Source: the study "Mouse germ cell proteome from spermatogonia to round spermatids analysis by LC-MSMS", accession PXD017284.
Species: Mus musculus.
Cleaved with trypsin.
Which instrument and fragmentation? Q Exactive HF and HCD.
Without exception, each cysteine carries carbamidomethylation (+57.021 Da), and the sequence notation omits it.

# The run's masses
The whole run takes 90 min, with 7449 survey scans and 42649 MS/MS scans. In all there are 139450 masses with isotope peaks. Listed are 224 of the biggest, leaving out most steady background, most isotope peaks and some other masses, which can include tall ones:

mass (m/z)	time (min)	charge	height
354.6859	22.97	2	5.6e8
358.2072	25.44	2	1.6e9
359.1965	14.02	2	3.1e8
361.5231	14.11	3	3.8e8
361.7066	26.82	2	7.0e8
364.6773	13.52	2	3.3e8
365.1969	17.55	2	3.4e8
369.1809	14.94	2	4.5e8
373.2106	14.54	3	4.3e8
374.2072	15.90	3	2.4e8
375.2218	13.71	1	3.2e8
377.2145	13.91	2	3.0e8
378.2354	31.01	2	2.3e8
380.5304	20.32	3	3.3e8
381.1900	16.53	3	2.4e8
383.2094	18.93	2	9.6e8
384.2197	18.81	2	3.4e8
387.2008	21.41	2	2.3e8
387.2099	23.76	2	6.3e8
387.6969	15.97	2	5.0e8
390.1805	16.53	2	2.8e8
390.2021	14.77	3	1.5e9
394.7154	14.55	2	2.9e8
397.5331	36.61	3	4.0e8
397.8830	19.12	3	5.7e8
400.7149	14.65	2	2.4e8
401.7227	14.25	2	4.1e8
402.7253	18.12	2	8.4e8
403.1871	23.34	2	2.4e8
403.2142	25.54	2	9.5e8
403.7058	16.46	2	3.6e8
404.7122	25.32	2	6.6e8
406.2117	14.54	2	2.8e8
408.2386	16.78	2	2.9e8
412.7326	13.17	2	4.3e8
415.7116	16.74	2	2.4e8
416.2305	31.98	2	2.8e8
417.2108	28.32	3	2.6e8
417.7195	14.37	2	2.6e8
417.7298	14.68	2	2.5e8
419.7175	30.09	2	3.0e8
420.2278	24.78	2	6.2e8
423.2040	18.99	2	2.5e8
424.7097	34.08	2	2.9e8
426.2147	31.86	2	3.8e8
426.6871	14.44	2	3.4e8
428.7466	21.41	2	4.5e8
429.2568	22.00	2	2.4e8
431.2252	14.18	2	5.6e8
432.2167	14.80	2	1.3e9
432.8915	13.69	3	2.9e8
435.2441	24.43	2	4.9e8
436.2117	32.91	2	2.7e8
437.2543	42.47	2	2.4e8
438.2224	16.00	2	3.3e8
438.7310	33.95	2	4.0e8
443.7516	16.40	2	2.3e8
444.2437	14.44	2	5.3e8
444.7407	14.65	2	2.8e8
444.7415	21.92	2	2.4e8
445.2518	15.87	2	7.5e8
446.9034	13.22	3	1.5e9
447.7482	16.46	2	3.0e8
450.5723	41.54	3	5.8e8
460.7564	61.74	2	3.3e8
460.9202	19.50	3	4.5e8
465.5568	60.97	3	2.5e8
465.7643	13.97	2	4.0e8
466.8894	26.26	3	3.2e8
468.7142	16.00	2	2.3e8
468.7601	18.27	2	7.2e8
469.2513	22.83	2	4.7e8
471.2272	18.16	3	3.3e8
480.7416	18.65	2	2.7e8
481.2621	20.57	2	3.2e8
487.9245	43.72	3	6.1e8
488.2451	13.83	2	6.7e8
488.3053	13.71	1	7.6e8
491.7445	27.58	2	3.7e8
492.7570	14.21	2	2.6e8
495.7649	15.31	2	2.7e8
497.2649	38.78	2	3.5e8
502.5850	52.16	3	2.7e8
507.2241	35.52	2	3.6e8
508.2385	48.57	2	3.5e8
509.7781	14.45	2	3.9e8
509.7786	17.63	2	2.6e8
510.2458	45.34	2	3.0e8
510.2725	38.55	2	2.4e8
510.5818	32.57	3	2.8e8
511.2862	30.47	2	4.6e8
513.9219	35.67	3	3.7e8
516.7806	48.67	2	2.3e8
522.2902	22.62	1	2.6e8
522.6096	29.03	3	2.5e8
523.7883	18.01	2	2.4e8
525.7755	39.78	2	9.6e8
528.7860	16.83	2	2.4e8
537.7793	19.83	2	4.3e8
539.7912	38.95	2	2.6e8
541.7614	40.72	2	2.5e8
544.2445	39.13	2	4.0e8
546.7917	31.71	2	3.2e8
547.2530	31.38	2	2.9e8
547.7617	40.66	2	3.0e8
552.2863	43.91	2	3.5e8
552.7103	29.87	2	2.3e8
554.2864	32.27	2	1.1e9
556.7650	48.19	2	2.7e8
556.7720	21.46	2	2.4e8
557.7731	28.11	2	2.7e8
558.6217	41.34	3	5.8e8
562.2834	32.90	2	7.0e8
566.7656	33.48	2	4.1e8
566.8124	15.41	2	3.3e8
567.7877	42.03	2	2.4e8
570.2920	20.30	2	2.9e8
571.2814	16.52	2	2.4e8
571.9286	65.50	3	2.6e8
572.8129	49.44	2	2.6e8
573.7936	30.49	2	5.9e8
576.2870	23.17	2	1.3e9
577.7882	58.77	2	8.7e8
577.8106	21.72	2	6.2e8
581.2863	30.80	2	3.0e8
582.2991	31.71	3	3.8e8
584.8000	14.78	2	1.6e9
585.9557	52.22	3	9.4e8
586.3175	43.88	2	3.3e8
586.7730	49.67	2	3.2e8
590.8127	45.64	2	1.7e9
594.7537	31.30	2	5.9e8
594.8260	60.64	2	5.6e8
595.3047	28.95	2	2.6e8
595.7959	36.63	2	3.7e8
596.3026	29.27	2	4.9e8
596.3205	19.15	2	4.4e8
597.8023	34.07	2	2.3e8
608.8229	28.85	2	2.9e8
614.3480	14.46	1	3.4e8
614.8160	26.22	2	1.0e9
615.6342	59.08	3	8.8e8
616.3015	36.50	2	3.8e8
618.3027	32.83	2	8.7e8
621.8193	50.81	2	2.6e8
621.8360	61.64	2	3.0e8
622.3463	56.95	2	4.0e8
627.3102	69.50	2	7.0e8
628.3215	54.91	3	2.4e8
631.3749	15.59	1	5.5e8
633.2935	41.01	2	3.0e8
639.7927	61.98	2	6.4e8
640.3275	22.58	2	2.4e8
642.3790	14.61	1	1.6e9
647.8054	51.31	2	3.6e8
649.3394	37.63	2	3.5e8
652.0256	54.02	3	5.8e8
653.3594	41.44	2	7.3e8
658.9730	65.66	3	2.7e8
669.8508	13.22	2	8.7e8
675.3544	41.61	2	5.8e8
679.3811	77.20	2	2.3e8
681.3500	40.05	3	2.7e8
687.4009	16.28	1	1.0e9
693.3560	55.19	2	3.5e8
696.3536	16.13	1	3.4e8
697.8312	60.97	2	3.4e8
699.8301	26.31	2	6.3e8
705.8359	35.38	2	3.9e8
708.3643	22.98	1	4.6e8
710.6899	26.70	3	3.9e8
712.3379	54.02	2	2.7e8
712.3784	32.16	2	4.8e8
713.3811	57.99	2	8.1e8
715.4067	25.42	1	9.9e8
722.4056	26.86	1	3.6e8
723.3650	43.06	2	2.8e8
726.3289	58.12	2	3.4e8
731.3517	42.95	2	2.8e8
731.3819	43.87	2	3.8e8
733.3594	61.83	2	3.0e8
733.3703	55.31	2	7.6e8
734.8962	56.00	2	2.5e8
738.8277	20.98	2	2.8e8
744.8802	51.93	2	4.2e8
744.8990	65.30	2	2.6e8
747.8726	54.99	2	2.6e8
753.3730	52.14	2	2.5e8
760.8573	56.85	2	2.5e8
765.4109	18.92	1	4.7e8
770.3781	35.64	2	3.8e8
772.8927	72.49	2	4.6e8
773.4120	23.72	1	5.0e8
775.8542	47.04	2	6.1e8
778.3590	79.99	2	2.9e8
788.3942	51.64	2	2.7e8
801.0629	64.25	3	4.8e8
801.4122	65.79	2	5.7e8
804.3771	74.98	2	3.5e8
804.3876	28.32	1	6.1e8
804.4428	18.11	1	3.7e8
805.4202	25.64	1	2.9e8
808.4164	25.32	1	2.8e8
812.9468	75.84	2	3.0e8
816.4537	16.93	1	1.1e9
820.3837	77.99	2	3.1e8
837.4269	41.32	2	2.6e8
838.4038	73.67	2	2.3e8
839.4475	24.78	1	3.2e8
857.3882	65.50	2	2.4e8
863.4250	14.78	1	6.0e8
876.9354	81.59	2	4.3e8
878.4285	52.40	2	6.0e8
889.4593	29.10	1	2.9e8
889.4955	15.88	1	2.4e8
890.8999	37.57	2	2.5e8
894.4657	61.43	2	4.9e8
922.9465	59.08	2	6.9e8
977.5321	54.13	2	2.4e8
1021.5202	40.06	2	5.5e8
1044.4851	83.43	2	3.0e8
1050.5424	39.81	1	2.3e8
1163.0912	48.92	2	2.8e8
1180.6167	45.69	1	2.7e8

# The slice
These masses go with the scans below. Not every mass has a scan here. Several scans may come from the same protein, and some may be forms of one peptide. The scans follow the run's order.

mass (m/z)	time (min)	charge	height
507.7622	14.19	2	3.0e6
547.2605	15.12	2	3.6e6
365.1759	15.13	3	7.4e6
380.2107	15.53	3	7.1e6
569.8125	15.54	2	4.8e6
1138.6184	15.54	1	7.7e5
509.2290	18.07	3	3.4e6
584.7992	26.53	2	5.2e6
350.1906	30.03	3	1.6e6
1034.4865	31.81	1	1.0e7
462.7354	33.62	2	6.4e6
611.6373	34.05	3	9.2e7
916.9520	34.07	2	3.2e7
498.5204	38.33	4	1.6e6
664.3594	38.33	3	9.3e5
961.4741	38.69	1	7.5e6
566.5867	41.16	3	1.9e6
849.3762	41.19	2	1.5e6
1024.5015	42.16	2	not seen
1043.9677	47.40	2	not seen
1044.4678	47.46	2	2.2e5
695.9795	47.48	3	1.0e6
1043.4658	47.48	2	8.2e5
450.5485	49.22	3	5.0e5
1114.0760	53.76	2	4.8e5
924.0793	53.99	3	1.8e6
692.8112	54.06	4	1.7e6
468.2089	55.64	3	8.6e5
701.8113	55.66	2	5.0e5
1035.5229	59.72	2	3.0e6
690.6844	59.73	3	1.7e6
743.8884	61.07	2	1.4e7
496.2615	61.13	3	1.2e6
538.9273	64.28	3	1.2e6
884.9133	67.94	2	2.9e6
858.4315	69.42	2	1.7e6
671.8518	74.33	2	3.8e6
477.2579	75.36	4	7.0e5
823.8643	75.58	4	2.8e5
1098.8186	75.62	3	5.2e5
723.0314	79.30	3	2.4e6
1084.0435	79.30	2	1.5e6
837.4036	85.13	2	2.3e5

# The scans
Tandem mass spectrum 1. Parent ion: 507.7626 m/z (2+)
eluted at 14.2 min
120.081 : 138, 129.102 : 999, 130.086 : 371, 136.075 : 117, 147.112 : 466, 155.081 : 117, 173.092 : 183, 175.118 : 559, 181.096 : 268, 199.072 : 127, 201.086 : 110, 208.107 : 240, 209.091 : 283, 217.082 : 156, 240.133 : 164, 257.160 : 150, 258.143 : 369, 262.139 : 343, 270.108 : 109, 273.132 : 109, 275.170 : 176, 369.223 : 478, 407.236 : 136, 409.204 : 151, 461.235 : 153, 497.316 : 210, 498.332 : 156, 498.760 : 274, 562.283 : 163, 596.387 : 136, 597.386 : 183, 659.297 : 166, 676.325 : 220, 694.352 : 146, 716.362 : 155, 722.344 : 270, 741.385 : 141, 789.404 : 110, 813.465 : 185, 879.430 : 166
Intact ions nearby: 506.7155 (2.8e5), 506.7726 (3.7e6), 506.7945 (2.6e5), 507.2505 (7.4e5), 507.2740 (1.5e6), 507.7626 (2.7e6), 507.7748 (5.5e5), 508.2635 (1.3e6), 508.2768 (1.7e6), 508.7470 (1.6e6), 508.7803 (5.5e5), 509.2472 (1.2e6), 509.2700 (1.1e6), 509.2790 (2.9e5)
What each peak is: 147.112: y1 +K | 275.170: y2 +Q | 461.235: y4 +GE | 562.283: y5 +T | 676.325: y6 +N | 789.404: y7 +L | 129.102: y1-H2O | 130.086: y1-NH3 | 257.160: y2-H2O | 258.143: y2-NH3 | 273.132: y5-NH3(2+) | 659.297: y6-NH3 | 208.107: b2-H2O | 209.091: b2-NH3 | 722.344: b7-H2O | 498.760: precursor-H2O(2+)
Assignment: QPLNTGEQK
Estimated probability: 0.99
From: Ubiquitin carboxyl-terminal hydrolase 34 (Usp34, Q6ZQ93)

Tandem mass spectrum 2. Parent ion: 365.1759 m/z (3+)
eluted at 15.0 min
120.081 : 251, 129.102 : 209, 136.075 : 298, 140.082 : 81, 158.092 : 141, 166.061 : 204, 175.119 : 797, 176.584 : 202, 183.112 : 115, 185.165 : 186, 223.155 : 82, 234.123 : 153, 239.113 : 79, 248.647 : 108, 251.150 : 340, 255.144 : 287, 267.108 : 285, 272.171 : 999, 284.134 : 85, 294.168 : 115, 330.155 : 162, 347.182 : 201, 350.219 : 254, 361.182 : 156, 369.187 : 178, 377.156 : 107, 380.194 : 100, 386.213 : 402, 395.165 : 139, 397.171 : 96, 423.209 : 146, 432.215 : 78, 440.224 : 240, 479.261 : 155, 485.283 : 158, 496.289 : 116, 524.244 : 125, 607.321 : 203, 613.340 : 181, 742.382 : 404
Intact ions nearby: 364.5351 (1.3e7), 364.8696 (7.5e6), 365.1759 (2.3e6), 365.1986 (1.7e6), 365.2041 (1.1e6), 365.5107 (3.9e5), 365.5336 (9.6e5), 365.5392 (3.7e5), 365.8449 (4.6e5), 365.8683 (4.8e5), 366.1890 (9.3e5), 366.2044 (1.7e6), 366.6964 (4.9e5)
What each peak is: 175.119: y1 +R | 361.182: y3 +GE | 524.244: y4 +Y | 294.168: b2 +RH | 423.209: b3 +E | 158.092: y1-NH3 | 120.081: imm(F) | 136.075: imm(Y)
Assignment: RHEFYGER
Estimated probability: 0.99
From: Septin-10 (Septin10, Q8C650)
Probably co-isolated: VIHEQVNPR [z=3] - 272.171: y2 | 350.219: b3 | 386.213: y3 | 479.261: b4 | 485.283: y4 | 607.321: b5 | 613.340: y5 | 742.382: y6

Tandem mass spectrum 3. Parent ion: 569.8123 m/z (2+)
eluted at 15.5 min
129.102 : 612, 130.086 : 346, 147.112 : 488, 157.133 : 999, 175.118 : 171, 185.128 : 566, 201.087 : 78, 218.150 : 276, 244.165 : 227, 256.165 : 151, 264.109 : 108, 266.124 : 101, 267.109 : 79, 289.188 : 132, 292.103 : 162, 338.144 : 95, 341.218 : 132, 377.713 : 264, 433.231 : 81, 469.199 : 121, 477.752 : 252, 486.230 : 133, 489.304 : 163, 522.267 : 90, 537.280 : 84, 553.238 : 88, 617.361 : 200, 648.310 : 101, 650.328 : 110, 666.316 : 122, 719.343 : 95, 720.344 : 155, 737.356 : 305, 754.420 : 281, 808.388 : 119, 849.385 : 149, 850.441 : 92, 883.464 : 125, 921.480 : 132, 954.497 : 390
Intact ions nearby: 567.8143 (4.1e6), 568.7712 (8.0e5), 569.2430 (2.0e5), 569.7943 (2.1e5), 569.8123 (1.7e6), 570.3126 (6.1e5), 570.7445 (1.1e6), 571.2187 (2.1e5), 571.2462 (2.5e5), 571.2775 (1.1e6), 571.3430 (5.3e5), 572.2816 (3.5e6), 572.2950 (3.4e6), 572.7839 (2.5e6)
What each peak is: 147.112: y1 +K | 218.150: y2 +A | 289.188: y3 +A | 489.304: y5 +SL | 617.361: y6 +Q | 754.420: y7 +H | 377.713: y7(2+) | 883.464: y8 +E | 954.497: y9 +A | 477.752: y9(2+) | 185.128: b2 +AI | 256.165: b3 +A | 522.267: b5 +EH | 650.328: b6 +Q | 737.356: b7 +S | 850.441: b8 +L | 921.480: b9 +A | 129.102: y1-H2O | 130.086: y1-NH3 | 433.231: y8-H2O(2+) | 719.343: b7-H2O | 157.133: a2 | 201.087: AE internal | 266.124: HQ internal | 267.109: EH internal | 338.144: AEH internal
Assignment: AIAEHQSLAAK
Estimated probability: 0.99
From: CWF19-like protein 2 (Cwf19l2, Q8BG79)

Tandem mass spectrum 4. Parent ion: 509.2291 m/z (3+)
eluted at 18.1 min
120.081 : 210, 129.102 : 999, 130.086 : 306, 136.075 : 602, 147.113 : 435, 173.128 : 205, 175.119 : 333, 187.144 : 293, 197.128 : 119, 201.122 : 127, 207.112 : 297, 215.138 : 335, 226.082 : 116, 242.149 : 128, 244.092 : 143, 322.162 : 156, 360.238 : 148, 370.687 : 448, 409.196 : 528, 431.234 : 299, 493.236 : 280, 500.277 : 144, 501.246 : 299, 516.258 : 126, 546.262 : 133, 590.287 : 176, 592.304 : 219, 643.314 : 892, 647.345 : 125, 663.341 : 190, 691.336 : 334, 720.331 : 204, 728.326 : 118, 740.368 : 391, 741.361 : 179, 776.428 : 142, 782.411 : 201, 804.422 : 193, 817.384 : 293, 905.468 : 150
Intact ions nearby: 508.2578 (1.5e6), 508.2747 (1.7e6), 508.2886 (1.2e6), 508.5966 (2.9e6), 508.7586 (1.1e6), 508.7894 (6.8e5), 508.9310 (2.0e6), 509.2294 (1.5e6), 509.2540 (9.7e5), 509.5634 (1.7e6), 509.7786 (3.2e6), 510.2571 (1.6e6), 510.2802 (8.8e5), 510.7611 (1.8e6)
What each peak is: 147.113: y1 +K | 728.326: y6 | 129.102: y1-H2O | 130.086: y1-NH3 | 136.075: imm(Y)
Assignment: SKDQHAMGMETYK
Estimated probability: 0.60
From: Ubiquitin carboxyl-terminal hydrolase 34 (Usp34, Q6ZQ93), if the peptide is right

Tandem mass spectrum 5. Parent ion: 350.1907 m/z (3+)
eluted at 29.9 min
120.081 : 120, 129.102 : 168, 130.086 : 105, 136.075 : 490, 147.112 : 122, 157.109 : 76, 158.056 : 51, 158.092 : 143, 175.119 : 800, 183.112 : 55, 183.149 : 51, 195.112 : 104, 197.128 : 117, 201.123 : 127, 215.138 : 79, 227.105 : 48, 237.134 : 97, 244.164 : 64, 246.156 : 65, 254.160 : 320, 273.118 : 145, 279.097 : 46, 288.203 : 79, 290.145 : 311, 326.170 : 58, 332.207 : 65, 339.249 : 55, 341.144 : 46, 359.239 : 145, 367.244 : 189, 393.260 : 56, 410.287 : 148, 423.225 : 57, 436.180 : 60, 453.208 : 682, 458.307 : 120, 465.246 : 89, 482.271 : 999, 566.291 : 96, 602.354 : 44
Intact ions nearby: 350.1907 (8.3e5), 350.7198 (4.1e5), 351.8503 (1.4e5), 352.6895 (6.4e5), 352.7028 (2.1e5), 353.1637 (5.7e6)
What each peak is: 175.119: y1 +R | 290.145: y2 +D | 453.208: y3 +Y | 227.105: y3(2+) | 566.291: y4 +I | 254.160: b2 +RP | 367.244: b3 +L | 482.271: b4 +D | 157.109: y1-H2O | 158.092: y1-NH3 | 273.118: y2-NH3 | 436.180: y3-NH3 | 237.134: b2-NH3 | 465.246: b4-NH3 | 339.249: a3 | 279.097: YD internal | 326.170: PLD internal | 136.075: imm(Y)
Assignment: RPLDIYDR at M+1
Estimated probability: 0.99
From: YLP motif-containing protein 1 (Ylpm1, D3YWX2)

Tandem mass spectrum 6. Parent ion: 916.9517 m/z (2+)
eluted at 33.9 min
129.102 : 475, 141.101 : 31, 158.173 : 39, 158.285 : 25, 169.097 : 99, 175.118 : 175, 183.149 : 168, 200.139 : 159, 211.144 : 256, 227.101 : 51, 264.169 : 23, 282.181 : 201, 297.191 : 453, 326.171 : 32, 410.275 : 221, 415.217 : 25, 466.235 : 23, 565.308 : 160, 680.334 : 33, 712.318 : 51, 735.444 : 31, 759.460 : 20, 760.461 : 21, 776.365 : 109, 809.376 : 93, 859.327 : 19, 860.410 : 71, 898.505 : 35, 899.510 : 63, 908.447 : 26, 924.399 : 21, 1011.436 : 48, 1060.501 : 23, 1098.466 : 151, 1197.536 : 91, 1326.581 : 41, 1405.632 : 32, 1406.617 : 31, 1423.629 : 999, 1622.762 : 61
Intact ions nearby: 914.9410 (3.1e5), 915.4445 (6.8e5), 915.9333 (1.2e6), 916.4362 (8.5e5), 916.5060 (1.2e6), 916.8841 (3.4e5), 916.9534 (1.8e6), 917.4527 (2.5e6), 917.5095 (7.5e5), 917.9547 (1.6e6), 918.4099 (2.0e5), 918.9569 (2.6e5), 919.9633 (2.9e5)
What each peak is: 175.118: y1 +R | 466.235: y3 +QY | 565.308: y4 +V | 680.334: y5 +D | 809.376: y6 +E | 924.399: y7 +D | 1011.436: y8 +S | 1098.466: y9 +S | 1197.536: y10 +V | 1326.581: y11 +E | 1423.629: y12 +P | 712.318: y12(2+) | 776.365: y13(2+) +K | 1622.762: y14 +A | 860.410: y15(2+) +P | 211.144: b2 +LP | 282.181: b3 +A | 410.275: b4 +K | 735.444: b7 +PEV | 264.169: b3-H2O | 183.149: a2 | 908.447: precursor-NH3(2+) | 141.101: PA-CO internal | 169.097: PA internal | 200.139: AK internal | 227.101: PE internal | 297.191: PAK internal | 326.171: PEV internal
Assignment: LPAKPEVSSDEDVQYR
Estimated probability: 0.99
From: Trifunctional enzyme subunit alpha, mitochondrial (Hadha, Q8BMS1)

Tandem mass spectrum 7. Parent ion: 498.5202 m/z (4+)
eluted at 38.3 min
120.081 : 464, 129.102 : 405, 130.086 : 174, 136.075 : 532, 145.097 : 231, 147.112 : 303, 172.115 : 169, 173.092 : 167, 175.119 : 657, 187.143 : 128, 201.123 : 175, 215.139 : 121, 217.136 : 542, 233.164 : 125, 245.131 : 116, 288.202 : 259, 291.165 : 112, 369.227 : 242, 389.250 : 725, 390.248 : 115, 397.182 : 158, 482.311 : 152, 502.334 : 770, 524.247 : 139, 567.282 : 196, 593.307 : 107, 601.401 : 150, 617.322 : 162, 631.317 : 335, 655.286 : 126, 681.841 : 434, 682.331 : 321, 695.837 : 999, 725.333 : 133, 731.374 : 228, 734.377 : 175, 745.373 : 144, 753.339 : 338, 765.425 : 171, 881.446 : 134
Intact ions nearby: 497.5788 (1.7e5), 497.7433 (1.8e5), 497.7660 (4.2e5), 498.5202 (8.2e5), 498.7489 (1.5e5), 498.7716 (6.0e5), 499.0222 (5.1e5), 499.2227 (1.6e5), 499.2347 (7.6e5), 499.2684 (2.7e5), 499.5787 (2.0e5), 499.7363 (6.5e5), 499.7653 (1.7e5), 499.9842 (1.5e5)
What each peak is: 175.119: y1 +R | 288.202: y2 +L | 389.250: y3 +T | 502.334: y4 +L | 601.401: y5 +V | 397.182: b3 +[-17.0265]-QRE | 631.317: b10(2+) | 695.837: b11(2+) +E | 745.373: b12(2+) +V
Assignment: [-17.0265]-QREPQKRPEEEVLTLR
Estimated probability: 0.90
From: Eukaryotic translation initiation factor 5B (Eif5b, Q05D44)

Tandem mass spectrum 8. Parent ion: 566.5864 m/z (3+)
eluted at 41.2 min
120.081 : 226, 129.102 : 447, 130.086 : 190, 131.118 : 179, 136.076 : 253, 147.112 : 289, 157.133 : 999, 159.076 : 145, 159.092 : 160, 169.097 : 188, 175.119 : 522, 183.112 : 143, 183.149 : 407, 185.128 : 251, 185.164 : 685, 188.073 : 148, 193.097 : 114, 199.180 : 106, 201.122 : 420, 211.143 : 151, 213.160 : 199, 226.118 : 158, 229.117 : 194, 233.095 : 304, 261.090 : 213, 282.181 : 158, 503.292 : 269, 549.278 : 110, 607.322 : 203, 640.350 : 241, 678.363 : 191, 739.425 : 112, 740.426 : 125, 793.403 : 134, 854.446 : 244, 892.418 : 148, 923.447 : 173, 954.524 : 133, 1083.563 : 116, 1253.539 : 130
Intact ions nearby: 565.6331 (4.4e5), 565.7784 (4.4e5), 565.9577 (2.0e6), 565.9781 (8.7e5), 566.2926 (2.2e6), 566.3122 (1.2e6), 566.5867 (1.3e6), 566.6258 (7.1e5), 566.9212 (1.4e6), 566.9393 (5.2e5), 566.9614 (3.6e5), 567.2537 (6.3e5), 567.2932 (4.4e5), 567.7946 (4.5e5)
What each peak is: 147.112: y1 +K | 607.322: y5 | 793.403: y6 +W | 1253.539: y10 | 185.128: b2 +AI | 129.102: y1-H2O | 130.086: y1-NH3 | 157.133: a2 | 159.092: imm(W)
Assignment: AIMESDEEWSMNKK
Estimated probability: 0.90
From: CWF19-like protein 2 (Cwf19l2, Q8BG79)

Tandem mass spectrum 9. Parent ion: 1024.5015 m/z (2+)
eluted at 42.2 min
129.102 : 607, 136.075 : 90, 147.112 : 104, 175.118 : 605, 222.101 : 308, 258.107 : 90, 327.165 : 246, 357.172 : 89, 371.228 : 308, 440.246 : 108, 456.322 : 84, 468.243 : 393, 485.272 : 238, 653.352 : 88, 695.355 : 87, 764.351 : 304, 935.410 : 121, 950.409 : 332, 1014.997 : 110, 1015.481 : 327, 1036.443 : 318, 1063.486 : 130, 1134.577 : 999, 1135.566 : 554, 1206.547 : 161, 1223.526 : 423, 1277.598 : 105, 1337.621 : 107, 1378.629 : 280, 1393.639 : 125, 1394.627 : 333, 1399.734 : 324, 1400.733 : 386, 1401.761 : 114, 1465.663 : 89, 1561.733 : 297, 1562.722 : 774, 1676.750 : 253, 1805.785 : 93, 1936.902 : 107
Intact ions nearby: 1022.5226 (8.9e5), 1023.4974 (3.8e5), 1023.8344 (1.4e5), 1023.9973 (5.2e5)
What each peak is: 175.118: y1 +R | 764.351: y7 | 950.409: y9 +GE | 1063.486: y10 +L | 1223.526: y11 +C | 1393.639: y13 +GI | 1561.733: y15 +PA | 371.228: b3 +KLE | 485.272: b4 +N | 653.352: b6 +PA | 468.243: b4-NH3 | 1014.997: precursor-NH3(2+)
Assignment: KLENPAGICLGESQGTSER at M+2
Estimated probability: 0.90
From: Ubiquitin carboxyl-terminal hydrolase 34 (Usp34, Q6ZQ93)

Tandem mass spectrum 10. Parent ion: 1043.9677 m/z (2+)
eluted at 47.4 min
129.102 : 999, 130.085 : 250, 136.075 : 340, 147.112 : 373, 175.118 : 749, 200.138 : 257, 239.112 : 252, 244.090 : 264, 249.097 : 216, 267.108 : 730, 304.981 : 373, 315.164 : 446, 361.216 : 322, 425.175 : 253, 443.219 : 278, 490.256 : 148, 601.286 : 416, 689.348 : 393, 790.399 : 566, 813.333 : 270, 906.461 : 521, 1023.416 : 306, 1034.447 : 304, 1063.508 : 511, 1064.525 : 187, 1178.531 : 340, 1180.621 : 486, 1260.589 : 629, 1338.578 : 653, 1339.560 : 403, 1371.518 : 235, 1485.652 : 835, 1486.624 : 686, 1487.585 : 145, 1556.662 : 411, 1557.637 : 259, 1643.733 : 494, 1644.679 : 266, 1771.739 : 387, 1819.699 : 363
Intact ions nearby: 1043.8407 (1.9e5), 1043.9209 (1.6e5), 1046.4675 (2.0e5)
What each peak is: 175.118: y1 +R | 361.216: y3 +SV | 490.256: y4 +E | 689.348: y6 +AQ | 790.399: y7 +T | 1063.508: y9 +CL | 1178.531: y10 +D | 1338.578: y11 +C | 1485.652: y12 +F | 1556.662: y13 +A | 1643.733: y14 +S | 1771.739: y16 +GA | 200.138: b2 +KA | 315.164: b3 +D | 443.219: b5 +GA | 601.286: b7 +SA | 1023.416: b10 +FCD | 813.333: y14-H2O(2+) | 1034.447: precursor-H2O(2+) | 244.090: ADG internal
Assignment: KADGASAFCDCLTAQESVR at M+1
Estimated probability: 0.99
From: Septin-10 (Septin10, Q8C650)

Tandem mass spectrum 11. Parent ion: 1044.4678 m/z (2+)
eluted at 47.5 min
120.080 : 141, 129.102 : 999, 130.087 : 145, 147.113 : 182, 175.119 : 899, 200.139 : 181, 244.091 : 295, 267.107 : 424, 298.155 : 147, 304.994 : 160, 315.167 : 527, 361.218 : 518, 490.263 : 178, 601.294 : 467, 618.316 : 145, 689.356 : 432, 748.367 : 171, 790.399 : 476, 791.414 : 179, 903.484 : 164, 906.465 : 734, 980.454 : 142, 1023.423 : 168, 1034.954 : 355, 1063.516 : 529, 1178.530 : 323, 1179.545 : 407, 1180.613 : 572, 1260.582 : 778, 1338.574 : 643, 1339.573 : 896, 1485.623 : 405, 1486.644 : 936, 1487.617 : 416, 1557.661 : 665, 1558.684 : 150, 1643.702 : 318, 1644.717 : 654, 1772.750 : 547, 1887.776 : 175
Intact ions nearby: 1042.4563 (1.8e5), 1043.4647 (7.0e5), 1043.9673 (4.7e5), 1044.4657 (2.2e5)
What each peak is: 175.119: y1 +R | 361.218: y3 +SV | 490.263: y4 +E | 618.316: y5 +Q | 689.356: y6 +A | 790.399: y7 +T | 903.484: y8 +L | 1063.516: y9 +C | 1178.530: y10 +D | 1338.574: y11 +C | 1485.623: y12 +F | 1643.702: y14 +SA | 200.139: b2 +KA | 315.167: b3 +D | 601.294: b7 | 748.367: b8 +F | 1023.423: b10 +CD | 1034.954: precursor-NH3(2+) | 244.091: ADG internal | 120.080: imm(F) | 1339.573: y11 isotope | 1644.717: y14 isotope
Assignment: KADGASAFCDCLTAQESVR at M+2
Estimated probability: 0.99
From: Septin-10 (Septin10, Q8C650)

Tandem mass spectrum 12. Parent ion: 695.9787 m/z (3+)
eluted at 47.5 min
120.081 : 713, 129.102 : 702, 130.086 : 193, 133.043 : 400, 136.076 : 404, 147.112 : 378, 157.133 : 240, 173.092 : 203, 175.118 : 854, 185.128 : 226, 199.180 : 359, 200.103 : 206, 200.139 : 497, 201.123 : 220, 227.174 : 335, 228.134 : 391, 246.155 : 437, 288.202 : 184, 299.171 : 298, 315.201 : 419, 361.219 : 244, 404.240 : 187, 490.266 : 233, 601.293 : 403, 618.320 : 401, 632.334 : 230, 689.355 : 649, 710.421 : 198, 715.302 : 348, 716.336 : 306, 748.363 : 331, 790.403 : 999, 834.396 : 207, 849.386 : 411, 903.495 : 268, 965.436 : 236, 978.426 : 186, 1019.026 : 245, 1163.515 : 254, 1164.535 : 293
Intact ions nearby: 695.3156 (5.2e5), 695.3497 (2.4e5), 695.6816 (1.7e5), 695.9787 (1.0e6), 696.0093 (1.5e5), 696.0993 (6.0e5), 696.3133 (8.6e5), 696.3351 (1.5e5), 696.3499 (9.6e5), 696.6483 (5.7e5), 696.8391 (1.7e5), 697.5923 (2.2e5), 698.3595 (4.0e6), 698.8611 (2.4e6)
What each peak is: 175.118: y1 +R | 361.219: y3 +SV | 490.266: y4 +E | 618.320: y5 +Q | 689.355: y6 +A | 790.403: y7 +T | 903.495: y8 +L | 200.139: b2 +KA | 601.293: b7 | 748.363: b8 +F | 120.081: imm(F) | 133.043: imm(C(cam))
Assignment: KADGASAFCDCLTAQESVR
Estimated probability: 0.99
From: Septin-10 (Septin10, Q8C650)

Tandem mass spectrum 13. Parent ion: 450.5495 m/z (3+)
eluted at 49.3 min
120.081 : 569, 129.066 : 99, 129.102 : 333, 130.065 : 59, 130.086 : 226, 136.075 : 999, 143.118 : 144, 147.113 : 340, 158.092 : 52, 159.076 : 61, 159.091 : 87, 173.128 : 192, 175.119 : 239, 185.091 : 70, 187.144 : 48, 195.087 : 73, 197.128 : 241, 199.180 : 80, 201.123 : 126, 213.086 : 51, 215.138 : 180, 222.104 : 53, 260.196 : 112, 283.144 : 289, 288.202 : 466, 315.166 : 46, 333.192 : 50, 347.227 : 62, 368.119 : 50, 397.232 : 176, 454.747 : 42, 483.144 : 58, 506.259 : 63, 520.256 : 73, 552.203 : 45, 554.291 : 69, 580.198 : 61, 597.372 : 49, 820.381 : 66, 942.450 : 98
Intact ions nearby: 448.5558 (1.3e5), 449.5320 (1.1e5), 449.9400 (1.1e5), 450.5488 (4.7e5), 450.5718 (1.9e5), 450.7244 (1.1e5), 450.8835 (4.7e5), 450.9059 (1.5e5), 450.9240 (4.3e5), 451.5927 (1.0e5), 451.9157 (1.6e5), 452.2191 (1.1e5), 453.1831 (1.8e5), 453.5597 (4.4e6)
What each peak is: 147.113: y1 +K | 260.196: y2 +L | 347.227: y3 +S | 597.372: y5 +HL | 942.450: y8 +DDD | 520.256: y9(2+) +P | 129.102: y1-H2O | 130.086: y1-NH3 | 283.144: a2 | 173.128: LS-CO internal | 185.091: PD-CO internal | 201.123: LS internal | 213.086: PD internal | 368.119: DDH internal | 483.144: DDDH internal | 580.198: PDDDH internal | 120.081: imm(F) | 136.075: imm(Y)
Assignment: YFPDDDHLSLK
Estimated probability: 0.99
From: CWF19-like protein 2 (Cwf19l2, Q8BG79)

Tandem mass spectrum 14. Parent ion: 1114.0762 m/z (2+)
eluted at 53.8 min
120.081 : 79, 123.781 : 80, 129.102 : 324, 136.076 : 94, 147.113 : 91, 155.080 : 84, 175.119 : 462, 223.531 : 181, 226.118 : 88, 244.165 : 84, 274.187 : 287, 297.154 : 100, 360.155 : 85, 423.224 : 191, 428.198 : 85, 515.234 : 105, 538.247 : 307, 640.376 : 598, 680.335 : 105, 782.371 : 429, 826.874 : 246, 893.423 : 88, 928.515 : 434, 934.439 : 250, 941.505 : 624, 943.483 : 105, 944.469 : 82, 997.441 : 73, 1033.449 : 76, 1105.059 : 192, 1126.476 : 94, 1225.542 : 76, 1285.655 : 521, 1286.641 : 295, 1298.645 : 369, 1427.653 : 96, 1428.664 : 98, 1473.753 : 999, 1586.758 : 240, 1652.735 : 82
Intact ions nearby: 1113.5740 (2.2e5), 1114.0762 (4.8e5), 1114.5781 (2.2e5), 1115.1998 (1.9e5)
What each peak is: 175.119: y1 +R | 274.187: y2 +V | 928.515: y9 | 1285.655: y14 | 1586.758: y17 +SVD | 640.376: b6 | 941.505: b9 +SVD | 1298.645: b14 | 1105.059: precursor-NH3(2+)
Assignment: RVVLGDSVDGGGADQLGGVAEVR at M+1
Estimated probability: 0.60
From: Guided entry of tail-anchored proteins factor CAMLG (Camlg, P49070), if the peptide is right

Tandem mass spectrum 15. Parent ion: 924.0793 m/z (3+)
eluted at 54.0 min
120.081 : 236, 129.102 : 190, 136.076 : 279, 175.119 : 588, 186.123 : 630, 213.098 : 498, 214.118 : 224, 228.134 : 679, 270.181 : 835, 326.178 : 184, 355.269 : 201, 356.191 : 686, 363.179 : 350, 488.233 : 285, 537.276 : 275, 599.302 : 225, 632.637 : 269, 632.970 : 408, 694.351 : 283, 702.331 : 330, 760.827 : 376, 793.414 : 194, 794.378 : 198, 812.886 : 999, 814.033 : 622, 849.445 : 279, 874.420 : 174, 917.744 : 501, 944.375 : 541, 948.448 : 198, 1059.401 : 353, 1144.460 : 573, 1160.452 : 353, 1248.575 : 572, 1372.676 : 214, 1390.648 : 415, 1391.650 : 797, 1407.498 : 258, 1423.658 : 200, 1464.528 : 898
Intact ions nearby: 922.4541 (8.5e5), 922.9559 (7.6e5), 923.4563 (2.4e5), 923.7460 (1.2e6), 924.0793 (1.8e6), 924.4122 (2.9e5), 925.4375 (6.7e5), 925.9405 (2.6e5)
What each peak is: 175.119: y1 +R | 537.276: y4 +SQF | 794.378: y6 +QE | 1248.575: y10 | 812.886: y13(2+) +YGR | 948.448: y15(2+) +RD | 814.033: y19(3+) | 214.118: b2 +NV | 1144.460: b9 | 760.827: b12(2+) +YGR | 186.123: a2 | 917.744: precursor-NH3(3+) | 120.081: imm(F) | 136.076: imm(Y)
Assignment: NVDNEWDRDYGRPLDEQESQFR at M+2
Estimated probability: 0.90
From: YLP motif-containing protein 1 (Ylpm1, D3YWX2)

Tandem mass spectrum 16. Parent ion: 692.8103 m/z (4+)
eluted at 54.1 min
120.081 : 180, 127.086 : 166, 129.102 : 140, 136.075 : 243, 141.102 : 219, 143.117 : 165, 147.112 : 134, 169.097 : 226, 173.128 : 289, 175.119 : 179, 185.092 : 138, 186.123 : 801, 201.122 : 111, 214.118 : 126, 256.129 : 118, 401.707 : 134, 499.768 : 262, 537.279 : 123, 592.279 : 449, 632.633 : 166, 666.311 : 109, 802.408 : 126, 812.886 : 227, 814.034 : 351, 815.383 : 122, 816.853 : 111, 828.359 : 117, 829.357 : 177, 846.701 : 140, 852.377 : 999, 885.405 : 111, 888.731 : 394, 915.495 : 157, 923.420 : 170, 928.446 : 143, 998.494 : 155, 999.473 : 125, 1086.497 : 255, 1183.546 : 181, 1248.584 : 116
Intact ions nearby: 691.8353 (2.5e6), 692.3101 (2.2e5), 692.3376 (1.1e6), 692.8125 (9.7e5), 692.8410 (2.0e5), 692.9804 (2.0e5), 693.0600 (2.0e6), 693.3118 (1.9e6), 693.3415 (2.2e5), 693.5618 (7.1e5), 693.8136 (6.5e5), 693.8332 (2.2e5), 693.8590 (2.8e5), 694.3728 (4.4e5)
What each peak is: 175.119: y1 +R | 537.279: y4 +SQF | 666.311: y5 +E | 923.420: y7 +EQ | 1248.584: y10 +PLD | 812.886: y13(2+) +YGR | 632.633: y15(3+) +RD | 814.034: y19(3+) | 852.377: y20(3+) +D | 885.405: y21(3+) +V | 214.118: b2 +NV | 186.123: a2 | 120.081: imm(F) | 136.075: imm(Y)
Assignment: NVDNEWDRDYGRPLDEQESQFR
Estimated probability: 0.90
From: YLP motif-containing protein 1 (Ylpm1, D3YWX2)

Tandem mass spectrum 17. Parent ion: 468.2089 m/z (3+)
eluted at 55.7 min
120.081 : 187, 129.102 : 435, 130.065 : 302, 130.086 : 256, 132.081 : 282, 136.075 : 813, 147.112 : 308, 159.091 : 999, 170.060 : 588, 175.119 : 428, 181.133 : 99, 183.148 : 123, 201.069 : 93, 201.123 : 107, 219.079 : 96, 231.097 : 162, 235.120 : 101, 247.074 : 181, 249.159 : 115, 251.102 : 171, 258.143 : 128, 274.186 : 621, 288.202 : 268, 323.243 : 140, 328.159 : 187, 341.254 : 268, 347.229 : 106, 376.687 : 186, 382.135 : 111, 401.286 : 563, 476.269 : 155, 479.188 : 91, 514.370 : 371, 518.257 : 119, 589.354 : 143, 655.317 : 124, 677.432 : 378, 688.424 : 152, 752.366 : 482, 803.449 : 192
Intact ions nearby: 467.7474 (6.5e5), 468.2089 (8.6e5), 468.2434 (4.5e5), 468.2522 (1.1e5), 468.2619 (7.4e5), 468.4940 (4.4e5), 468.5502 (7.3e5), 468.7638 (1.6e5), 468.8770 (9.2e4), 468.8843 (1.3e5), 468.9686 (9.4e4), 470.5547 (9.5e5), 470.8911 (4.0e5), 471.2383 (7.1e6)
What each peak is: 175.119: y1 +R | 274.186: y2 +V | 518.257: y4 +ED | 655.317: y5 +H | 328.159: y5(2+) | 752.366: y6 +P | 376.687: y6(2+) | 382.135: HED internal | 479.188: PHED internal | 136.075: imm(Y) | 159.091: imm(W)
Assignment: WDYWPHEDVR
Estimated probability: 0.99
From: Ubiquitin carboxyl-terminal hydrolase 34 (Usp34, Q6ZQ93)
Probably co-isolated: MDVLESLK [z=2] - 147.112: y1 | 247.074: b2 | 347.229: y3 | 476.269: y4 | 589.354: y5 | 688.424: y6 | 803.449: y7

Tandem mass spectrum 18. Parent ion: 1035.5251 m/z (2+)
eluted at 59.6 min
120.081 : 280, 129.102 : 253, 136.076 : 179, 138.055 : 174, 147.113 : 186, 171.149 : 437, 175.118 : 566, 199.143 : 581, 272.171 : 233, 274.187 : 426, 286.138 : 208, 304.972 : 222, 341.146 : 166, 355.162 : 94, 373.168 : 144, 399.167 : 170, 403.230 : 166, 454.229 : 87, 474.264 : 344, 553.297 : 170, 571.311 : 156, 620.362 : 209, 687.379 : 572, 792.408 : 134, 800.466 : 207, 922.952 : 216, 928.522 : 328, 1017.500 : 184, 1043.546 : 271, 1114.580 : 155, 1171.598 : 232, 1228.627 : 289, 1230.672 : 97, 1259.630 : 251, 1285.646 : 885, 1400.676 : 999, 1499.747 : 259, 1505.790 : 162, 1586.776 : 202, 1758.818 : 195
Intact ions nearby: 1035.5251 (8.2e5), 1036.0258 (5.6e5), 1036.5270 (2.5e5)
What each peak is: 175.118: y1 +R | 274.187: y2 +V | 403.230: y3 +E | 474.264: y4 +A | 687.379: y7 +GGV | 800.466: y8 +L | 928.522: y9 +Q | 1043.546: y10 +D | 1114.580: y11 +A | 1171.598: y12 +G | 1228.627: y13 +G | 1285.646: y14 +G | 1400.676: y15 +D | 1499.747: y16 +V | 1586.776: y17 +S | 1758.818: y19 +GD | 199.143: b2 +VV | 571.311: b6 | 553.297: b6-H2O | 171.149: a2 | 286.138: LGD internal | 373.168: LGDS internal
Assignment: VVLGDSVDGGGADQLGGVAEVR
Estimated probability: 0.99
From: Guided entry of tail-anchored proteins factor CAMLG (Camlg, P49070)

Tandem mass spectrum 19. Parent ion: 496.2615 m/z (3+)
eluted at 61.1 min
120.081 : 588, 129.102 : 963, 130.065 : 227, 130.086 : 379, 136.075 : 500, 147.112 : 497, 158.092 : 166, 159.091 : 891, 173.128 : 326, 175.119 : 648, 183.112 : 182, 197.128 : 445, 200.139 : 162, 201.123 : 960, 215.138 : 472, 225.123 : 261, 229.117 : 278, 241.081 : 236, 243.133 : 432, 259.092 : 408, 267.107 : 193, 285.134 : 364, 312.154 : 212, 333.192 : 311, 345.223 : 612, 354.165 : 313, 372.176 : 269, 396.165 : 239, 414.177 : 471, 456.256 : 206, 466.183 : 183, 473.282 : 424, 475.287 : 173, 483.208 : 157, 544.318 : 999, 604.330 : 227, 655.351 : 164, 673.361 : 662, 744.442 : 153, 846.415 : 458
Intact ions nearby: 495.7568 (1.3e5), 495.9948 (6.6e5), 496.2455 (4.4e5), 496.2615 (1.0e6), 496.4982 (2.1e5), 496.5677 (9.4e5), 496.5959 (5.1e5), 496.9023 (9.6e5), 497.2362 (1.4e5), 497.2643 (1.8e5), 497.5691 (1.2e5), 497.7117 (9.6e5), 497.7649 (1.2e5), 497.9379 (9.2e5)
What each peak is: 175.119: y1 +R | 345.223: y3 +GI | 473.282: y4 +Q | 544.318: y5 +A | 673.361: y6 +E | 243.133: b2 +EL | 372.176: b3 +E | 158.092: y1-NH3 | 456.256: y4-NH3 | 655.351: y6-H2O | 225.123: b2-H2O | 354.165: b3-H2O | 483.208: b4-H2O | 215.138: a2
Assignment: ELEELSLEAQGIR
Estimated probability: 0.99
From: Eukaryotic translation initiation factor 5B (Eif5b, Q05D44)

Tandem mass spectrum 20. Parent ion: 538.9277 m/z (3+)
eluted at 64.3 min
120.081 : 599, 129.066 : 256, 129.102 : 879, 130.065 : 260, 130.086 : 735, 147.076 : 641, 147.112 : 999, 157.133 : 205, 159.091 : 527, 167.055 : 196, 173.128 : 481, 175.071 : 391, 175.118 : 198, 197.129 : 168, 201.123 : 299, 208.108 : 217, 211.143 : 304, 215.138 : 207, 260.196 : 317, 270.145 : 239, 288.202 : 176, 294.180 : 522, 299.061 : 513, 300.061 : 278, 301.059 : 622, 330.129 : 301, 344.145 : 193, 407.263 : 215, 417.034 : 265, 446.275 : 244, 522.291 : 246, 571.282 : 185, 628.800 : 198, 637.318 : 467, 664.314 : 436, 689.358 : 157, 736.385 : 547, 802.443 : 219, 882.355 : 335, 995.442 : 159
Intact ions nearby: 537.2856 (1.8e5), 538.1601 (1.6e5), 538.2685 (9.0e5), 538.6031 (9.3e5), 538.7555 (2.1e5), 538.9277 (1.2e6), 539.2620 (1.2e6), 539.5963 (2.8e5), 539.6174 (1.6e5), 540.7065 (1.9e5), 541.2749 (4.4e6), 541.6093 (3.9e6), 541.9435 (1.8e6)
What each peak is: 147.112: y1 +K | 260.196: y2 +L | 446.275: y3 +W | 689.358: y5 +QD | 802.443: y6 +L | 571.282: y9(2+) +SDH | 628.800: y10(2+) +D | 664.314: y11(2+) +A | 175.071: b2 +SS | 129.102: y1-H2O | 130.086: y1-NH3 | 270.145: b3-H2O | 147.076: a2 | 159.091: imm(W)
Assignment: SSLADSDHLQDWLK
Estimated probability: 0.99
From: Ubiquitin carboxyl-terminal hydrolase 34 (Usp34, Q6ZQ93)

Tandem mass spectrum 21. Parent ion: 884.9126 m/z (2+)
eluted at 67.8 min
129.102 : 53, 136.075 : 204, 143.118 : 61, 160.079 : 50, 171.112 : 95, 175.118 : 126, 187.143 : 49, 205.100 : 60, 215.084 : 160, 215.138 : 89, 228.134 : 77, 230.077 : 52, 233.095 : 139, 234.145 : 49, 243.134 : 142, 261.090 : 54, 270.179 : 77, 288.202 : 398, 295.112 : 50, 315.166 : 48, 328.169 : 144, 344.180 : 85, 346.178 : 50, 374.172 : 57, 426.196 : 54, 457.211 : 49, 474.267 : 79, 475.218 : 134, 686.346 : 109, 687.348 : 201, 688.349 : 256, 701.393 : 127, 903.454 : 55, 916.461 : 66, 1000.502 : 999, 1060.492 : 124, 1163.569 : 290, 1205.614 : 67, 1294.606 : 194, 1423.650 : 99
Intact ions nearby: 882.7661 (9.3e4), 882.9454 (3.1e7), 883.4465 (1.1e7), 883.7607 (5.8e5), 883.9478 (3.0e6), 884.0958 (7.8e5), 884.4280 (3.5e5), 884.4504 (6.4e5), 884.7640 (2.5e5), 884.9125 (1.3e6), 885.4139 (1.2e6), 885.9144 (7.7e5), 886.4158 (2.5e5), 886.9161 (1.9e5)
What each peak is: 175.118: y1 +R | 288.202: y2 +L | 474.267: y4 +AD | 701.393: y6 +QV | 903.454: y8 +SD | 1000.502: y9 +P | 1163.569: y10 +Y | 1294.606: y11 +M | 1423.650: y12 +E | 233.095: b2 +MT | 346.178: b3 +I | 475.218: b4 +E | 215.084: b2-H2O | 328.169: b3-H2O | 457.211: b4-H2O | 205.100: a2 | 143.118: VA-CO internal | 171.112: VA internal | 187.143: TI-CO internal | 215.138: TI internal | 228.134: QV internal | 243.134: IE internal | 261.090: EM internal | 295.112: MY internal | 344.180: TIE internal | 374.172: IEM internal | 136.075: imm(Y)
Assignment: MTIEMYPSDQVADLR
Estimated probability: 0.99
From: Ubiquitin carboxyl-terminal hydrolase 34 (Usp34, Q6ZQ93)

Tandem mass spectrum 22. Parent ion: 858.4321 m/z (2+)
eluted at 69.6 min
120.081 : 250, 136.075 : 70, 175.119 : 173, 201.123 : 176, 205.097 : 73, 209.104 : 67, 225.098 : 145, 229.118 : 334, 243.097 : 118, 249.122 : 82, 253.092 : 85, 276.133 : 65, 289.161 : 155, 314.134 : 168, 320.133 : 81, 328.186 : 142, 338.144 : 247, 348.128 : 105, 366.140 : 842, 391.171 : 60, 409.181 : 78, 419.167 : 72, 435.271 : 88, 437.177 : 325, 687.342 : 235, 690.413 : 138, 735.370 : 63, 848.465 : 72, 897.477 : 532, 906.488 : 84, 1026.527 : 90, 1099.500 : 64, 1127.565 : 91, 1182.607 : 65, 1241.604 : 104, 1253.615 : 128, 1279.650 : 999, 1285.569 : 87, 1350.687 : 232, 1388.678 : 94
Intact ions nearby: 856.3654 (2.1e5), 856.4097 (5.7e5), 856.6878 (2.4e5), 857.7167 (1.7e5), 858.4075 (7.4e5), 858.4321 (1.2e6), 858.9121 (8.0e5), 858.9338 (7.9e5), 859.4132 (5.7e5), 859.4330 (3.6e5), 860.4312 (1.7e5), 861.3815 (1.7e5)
What each peak is: 175.119: y1 +R | 289.161: y2 +N | 687.342: y6 | 897.477: y8 +PL | 1026.527: y9 +E | 1127.565: y10 +T | 1241.604: y11 +N | 1388.678: y12 +F | 229.118: b2 +DL | 328.186: b3 +V | 735.370: y13-H2O(2+) | 201.123: a2 | 120.081: imm(F)
Assignment: DLVFNTEPLPSVDNR
Estimated probability: 0.99
From: Ubiquitin carboxyl-terminal hydrolase 34 (Usp34, Q6ZQ93)

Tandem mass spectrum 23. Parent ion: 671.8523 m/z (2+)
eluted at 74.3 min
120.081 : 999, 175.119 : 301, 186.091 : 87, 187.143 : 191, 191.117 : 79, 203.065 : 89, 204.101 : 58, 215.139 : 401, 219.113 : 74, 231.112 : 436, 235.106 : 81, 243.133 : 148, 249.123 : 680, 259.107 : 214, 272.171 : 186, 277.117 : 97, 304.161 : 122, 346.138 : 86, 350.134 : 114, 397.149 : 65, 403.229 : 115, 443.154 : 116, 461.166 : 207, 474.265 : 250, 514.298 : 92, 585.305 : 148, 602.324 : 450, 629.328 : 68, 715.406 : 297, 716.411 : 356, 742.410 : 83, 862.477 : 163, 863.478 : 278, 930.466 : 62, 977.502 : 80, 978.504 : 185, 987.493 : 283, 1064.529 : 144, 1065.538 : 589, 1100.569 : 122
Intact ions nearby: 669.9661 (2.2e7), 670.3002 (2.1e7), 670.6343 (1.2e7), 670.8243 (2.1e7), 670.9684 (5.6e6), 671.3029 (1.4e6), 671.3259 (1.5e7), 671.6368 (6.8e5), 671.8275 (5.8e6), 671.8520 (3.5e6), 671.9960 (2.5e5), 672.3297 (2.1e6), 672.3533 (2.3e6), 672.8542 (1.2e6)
What each peak is: 175.119: y1 +R | 272.171: y2 +P | 514.298: y4 +LE | 629.328: y5 +D | 742.410: y6 +L | 930.466: y8 +GM | 987.493: y9 +G | 1100.569: y10 +I | 243.133: b2 +EI | 215.139: a2
Assignment: EIIGGMLDLEPR
Estimated probability: 0.99
From: CWF19-like protein 2 (Cwf19l2, Q8BG79)

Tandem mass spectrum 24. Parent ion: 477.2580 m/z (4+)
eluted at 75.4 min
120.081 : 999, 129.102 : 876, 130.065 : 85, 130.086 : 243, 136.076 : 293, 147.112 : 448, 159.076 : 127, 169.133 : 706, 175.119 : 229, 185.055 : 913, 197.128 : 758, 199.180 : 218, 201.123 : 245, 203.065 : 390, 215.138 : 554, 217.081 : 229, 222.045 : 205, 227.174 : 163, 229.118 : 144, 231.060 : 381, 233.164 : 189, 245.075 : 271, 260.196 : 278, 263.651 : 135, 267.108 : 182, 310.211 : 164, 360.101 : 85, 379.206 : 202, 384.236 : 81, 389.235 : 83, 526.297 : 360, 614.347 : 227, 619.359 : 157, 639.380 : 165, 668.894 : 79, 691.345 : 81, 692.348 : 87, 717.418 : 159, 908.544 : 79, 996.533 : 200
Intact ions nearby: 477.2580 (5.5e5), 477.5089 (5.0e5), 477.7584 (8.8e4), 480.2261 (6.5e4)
What each peak is: 147.112: y1 +K | 260.196: y2 +L | 389.235: y3 +E | 526.297: y4 +H | 263.651: y4(2+) | 639.380: y5 +I | 996.533: y8 +DEL | 619.359: y10(2+) +LK | 668.894: y11(2+) +V | 717.418: y12(2+) +P | 231.060: b2 +DD | 360.101: b3 +E | 129.102: y1-H2O | 130.086: y1-NH3 | 203.065: a2 | 310.211: IPV internal
Assignment: DDEIPVLKDELIHELK
Estimated probability: 0.99
From: Eukaryotic translation initiation factor 5B (Eif5b, Q05D44)

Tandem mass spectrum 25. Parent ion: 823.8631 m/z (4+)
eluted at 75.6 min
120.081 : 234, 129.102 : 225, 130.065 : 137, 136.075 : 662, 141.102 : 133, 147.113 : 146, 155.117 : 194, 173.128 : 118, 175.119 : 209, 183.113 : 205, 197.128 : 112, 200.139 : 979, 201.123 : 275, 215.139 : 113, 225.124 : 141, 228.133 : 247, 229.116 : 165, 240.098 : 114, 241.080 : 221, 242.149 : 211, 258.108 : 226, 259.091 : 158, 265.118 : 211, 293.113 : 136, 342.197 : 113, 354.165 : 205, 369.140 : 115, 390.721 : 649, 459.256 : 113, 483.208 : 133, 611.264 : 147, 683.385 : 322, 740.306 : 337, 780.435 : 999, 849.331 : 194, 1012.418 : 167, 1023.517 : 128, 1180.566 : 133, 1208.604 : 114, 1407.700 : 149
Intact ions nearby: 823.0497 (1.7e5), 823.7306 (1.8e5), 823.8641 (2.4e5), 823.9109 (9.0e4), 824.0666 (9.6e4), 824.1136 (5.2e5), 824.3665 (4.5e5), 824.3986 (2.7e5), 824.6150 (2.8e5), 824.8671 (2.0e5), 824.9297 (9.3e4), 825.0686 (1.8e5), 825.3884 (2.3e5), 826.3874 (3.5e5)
What each peak is: 147.113: y1 +K | 849.331: y7 | 1012.418: y8 +Y | 228.133: b2 +NI | 129.102: y1-H2O | 200.139: a2 | 136.075: imm(Y)
Assignment: NIYESLDEVTIKDTLEGDNMYTCSHCGK
Estimated probability: 0.60
From: Ubiquitin carboxyl-terminal hydrolase 34 (Usp34, Q6ZQ93), if the peptide is right

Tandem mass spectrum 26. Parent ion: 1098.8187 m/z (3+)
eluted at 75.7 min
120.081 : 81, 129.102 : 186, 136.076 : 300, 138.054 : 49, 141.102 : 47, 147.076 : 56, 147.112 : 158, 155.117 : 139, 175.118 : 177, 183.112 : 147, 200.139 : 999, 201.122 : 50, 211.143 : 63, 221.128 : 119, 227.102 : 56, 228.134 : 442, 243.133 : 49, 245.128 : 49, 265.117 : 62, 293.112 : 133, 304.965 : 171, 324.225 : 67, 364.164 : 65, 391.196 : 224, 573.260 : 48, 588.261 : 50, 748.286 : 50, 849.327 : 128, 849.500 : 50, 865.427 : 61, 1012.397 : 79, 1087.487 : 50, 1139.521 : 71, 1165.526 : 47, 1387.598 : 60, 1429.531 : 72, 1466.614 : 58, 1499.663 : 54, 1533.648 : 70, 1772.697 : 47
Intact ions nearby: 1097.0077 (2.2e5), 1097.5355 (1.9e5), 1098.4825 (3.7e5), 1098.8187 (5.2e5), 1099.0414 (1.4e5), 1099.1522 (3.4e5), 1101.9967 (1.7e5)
What each peak is: 147.112: y1 +K | 364.164: y3 +CG | 588.261: y5 +SH | 748.286: y6 +C | 849.327: y7 +T | 1012.397: y8 +Y | 1429.531: y12 | 1772.697: y15 +TLE | 228.134: b2 +NI | 391.196: b3 +Y | 129.102: y1-H2O | 1387.598: b24-H2O(2+) | 200.139: a2 | 183.112: SL-H2O internal | 201.122: SL internal | 243.133: LE internal | 265.117: YT internal | 293.112: YE internal | 136.076: imm(Y)
Assignment: NIYESLDEVTIKDTLEGDNMYTCSHCGK at M+2
Estimated probability: 0.90
From: Ubiquitin carboxyl-terminal hydrolase 34 (Usp34, Q6ZQ93)

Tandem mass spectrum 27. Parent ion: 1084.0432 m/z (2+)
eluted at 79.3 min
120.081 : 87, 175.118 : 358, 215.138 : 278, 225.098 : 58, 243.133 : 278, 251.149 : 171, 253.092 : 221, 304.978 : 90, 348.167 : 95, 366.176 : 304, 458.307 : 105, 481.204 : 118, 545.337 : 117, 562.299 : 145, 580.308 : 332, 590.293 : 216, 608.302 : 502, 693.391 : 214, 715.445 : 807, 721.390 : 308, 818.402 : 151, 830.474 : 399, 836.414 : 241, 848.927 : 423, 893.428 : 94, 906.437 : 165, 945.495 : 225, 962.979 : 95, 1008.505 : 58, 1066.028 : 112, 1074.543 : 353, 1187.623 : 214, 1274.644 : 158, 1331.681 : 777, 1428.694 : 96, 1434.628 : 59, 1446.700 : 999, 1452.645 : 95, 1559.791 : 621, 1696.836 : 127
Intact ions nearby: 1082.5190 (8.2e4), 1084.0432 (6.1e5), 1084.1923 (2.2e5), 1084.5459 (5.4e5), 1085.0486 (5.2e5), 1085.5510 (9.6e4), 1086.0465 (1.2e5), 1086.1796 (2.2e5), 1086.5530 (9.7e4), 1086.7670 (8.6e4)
What each peak is: 175.118: y1 +R | 458.307: y4 +GLL | 545.337: y5 +S | 715.445: y7 +GL | 830.474: y8 +D | 945.495: y9 +D | 1074.543: y10 +E | 1187.623: y11 +I | 1274.644: y12 +S | 1331.681: y13 +G | 1446.700: y14 +D | 1559.791: y15 +L | 1696.836: y16 +H | 848.927: y16(2+) | 906.437: y17(2+) +D | 962.979: y18(2+) +L | 243.133: b2 +EI | 608.302: b5 +LDH | 721.390: b6 +L | 836.414: b7 +D | 893.428: b8 +G | 1452.645: b13 | 1428.694: y14-H2O | 590.293: b5-H2O | 818.402: b7-H2O | 1434.628: b13-H2O | 215.138: a2 | 580.308: a5 | 693.391: a6 | 225.098: DH-CO internal | 251.149: HL internal | 253.092: DH internal | 366.176: LDH internal | 481.204: DHLD internal
Assignment: EILDHLDGSIEDDGLSGLLR
Estimated probability: 0.99
From: Ubiquitin carboxyl-terminal hydrolase 34 (Usp34, Q6ZQ93)

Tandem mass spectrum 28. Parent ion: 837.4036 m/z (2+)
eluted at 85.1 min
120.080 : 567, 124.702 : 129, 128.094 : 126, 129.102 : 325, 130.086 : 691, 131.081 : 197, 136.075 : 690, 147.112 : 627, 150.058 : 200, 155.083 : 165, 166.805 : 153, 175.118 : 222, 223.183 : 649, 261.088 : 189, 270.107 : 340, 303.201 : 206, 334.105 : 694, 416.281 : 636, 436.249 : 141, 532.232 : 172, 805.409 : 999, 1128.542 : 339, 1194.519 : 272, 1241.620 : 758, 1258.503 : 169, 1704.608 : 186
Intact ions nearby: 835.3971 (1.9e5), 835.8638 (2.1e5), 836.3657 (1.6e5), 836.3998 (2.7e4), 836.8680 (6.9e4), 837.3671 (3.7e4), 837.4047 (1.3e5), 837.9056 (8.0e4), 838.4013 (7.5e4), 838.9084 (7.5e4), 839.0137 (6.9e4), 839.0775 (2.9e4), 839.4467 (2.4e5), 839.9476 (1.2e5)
What each peak is: 147.112: y1 +K | 303.201: y3 +GV | 416.281: y4 +L | 1128.542: y10 | 1241.620: y11 +I | 334.105: b3 +ADM[+15.9949] | 1258.503: b11 | 129.102: y1-H2O | 130.086: y1-NH3 | 270.107: b3-CH4SO | 1194.519: b11-CH4SO | 120.080: imm(F)
Assignment: ADM[+15.9949]VIEAVFEDLGVK, carrying a sodium ion in place of a proton (+21.982 Da) at an undetermined site
Estimated probability: 0.40
From: Trifunctional enzyme subunit alpha, mitochondrial (Hadha, Q8BMS1), if the peptide is right

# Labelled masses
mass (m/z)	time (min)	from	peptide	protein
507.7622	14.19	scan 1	QPLNTGEQK	Usp34
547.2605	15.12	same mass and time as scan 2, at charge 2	RHEFYGER	Septin10
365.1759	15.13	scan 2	RHEFYGER	Septin10
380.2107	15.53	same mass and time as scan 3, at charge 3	AIAEHQSLAAK	Cwf19l2
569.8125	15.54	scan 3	AIAEHQSLAAK	Cwf19l2
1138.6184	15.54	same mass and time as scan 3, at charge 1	AIAEHQSLAAK	Cwf19l2
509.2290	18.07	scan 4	SKDQHAMGMETYK (uncertain)	Usp34, if the peptide is right
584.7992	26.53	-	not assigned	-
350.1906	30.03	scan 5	RPLDIYDR at M+1	Ylpm1
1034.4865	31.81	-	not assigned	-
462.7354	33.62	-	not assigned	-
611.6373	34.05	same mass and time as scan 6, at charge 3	LPAKPEVSSDEDVQYR	Hadha
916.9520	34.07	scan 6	LPAKPEVSSDEDVQYR	Hadha
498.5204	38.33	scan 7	[-17.0265]-QREPQKRPEEEVLTLR	Eif5b
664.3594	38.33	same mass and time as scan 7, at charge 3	[-17.0265]-QREPQKRPEEEVLTLR	Eif5b
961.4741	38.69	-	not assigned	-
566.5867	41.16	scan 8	AIMESDEEWSMNKK	Cwf19l2
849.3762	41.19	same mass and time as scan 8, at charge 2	AIMESDEEWSMNKK	Cwf19l2
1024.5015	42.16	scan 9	KLENPAGICLGESQGTSER at M+2	Usp34
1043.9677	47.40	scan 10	KADGASAFCDCLTAQESVR at M+1	Septin10
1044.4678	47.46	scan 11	KADGASAFCDCLTAQESVR at M+2	Septin10
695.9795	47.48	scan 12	KADGASAFCDCLTAQESVR	Septin10
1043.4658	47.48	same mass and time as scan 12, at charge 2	KADGASAFCDCLTAQESVR	Septin10
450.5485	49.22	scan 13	YFPDDDHLSLK	Cwf19l2
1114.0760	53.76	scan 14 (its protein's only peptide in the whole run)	RVVLGDSVDGGGADQLGGVAEVR at M+1 (uncertain)	Camlg, if the peptide is right (rests on one peptide)
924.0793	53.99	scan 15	NVDNEWDRDYGRPLDEQESQFR at M+2	Ylpm1
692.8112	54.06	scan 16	NVDNEWDRDYGRPLDEQESQFR	Ylpm1
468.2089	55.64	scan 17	WDYWPHEDVR	Usp34
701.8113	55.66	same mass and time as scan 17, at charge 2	WDYWPHEDVR	Usp34
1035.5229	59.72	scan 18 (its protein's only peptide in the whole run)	VVLGDSVDGGGADQLGGVAEVR	Camlg (rests on one peptide)
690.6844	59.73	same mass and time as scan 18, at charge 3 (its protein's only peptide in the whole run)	VVLGDSVDGGGADQLGGVAEVR	Camlg (rests on one peptide)
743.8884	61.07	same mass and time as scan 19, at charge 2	ELEELSLEAQGIR	Eif5b
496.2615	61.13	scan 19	ELEELSLEAQGIR	Eif5b
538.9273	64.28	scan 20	SSLADSDHLQDWLK	Usp34
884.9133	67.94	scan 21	MTIEMYPSDQVADLR	Usp34
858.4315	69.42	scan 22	DLVFNTEPLPSVDNR	Usp34
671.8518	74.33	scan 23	EIIGGMLDLEPR	Cwf19l2
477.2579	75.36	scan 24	DDEIPVLKDELIHELK	Eif5b
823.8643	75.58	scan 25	NIYESLDEVTIKDTLEGDNMYTCSHCGK (uncertain)	Usp34, if the peptide is right
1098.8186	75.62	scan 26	NIYESLDEVTIKDTLEGDNMYTCSHCGK at M+2	Usp34
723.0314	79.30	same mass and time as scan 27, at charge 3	EILDHLDGSIEDDGLSGLLR	Usp34
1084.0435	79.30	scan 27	EILDHLDGSIEDDGLSGLLR	Usp34
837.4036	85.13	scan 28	ADM[+15.9949]VIEAVFEDLGVK and a sodium ion in place of a proton (+21.982 Da), position not fixed by the fragments (only a guess)	Hadha, if the peptide is right

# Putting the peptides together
- Scans 1, 9, 17, 20, 21, 22, 26 and 27: 8 peptides of Ubiquitin carboxyl-terminal hydrolase 34 (Usp34, Q6ZQ93). These scans cover residues 672-690, 700-714, 1261-1275, 1682-1695, 1810-1829, 1916-1925, 2006-2014 and 2077-2104 of its 3582 residues. Scans 4 and 25 may belong here too.
- Scans 2, 10, 11 and 12: 2 peptides of Septin-10 (Septin10, Q8C650). These scans cover residues 325-332 and 423-441 of its 452 residues.
- Scans 3, 8, 13 and 23: 4 peptides of CWF19-like protein 2 (Cwf19l2, Q8BG79). These scans cover residues 583-593, 654-664, 781-794 and 841-852 of its 887 residues.
- Scans 5, 15 and 16: 2 peptides of YLP motif-containing protein 1 (Ylpm1, D3YWX2). These scans cover residues 1290-1319 of its 2139 residues.
- Scans 7, 19 and 24: 3 peptides of Eukaryotic translation initiation factor 5B (Eif5b, Q05D44). These scans cover residues 61-73, 270-285 and 949-964 of its 1216 residues.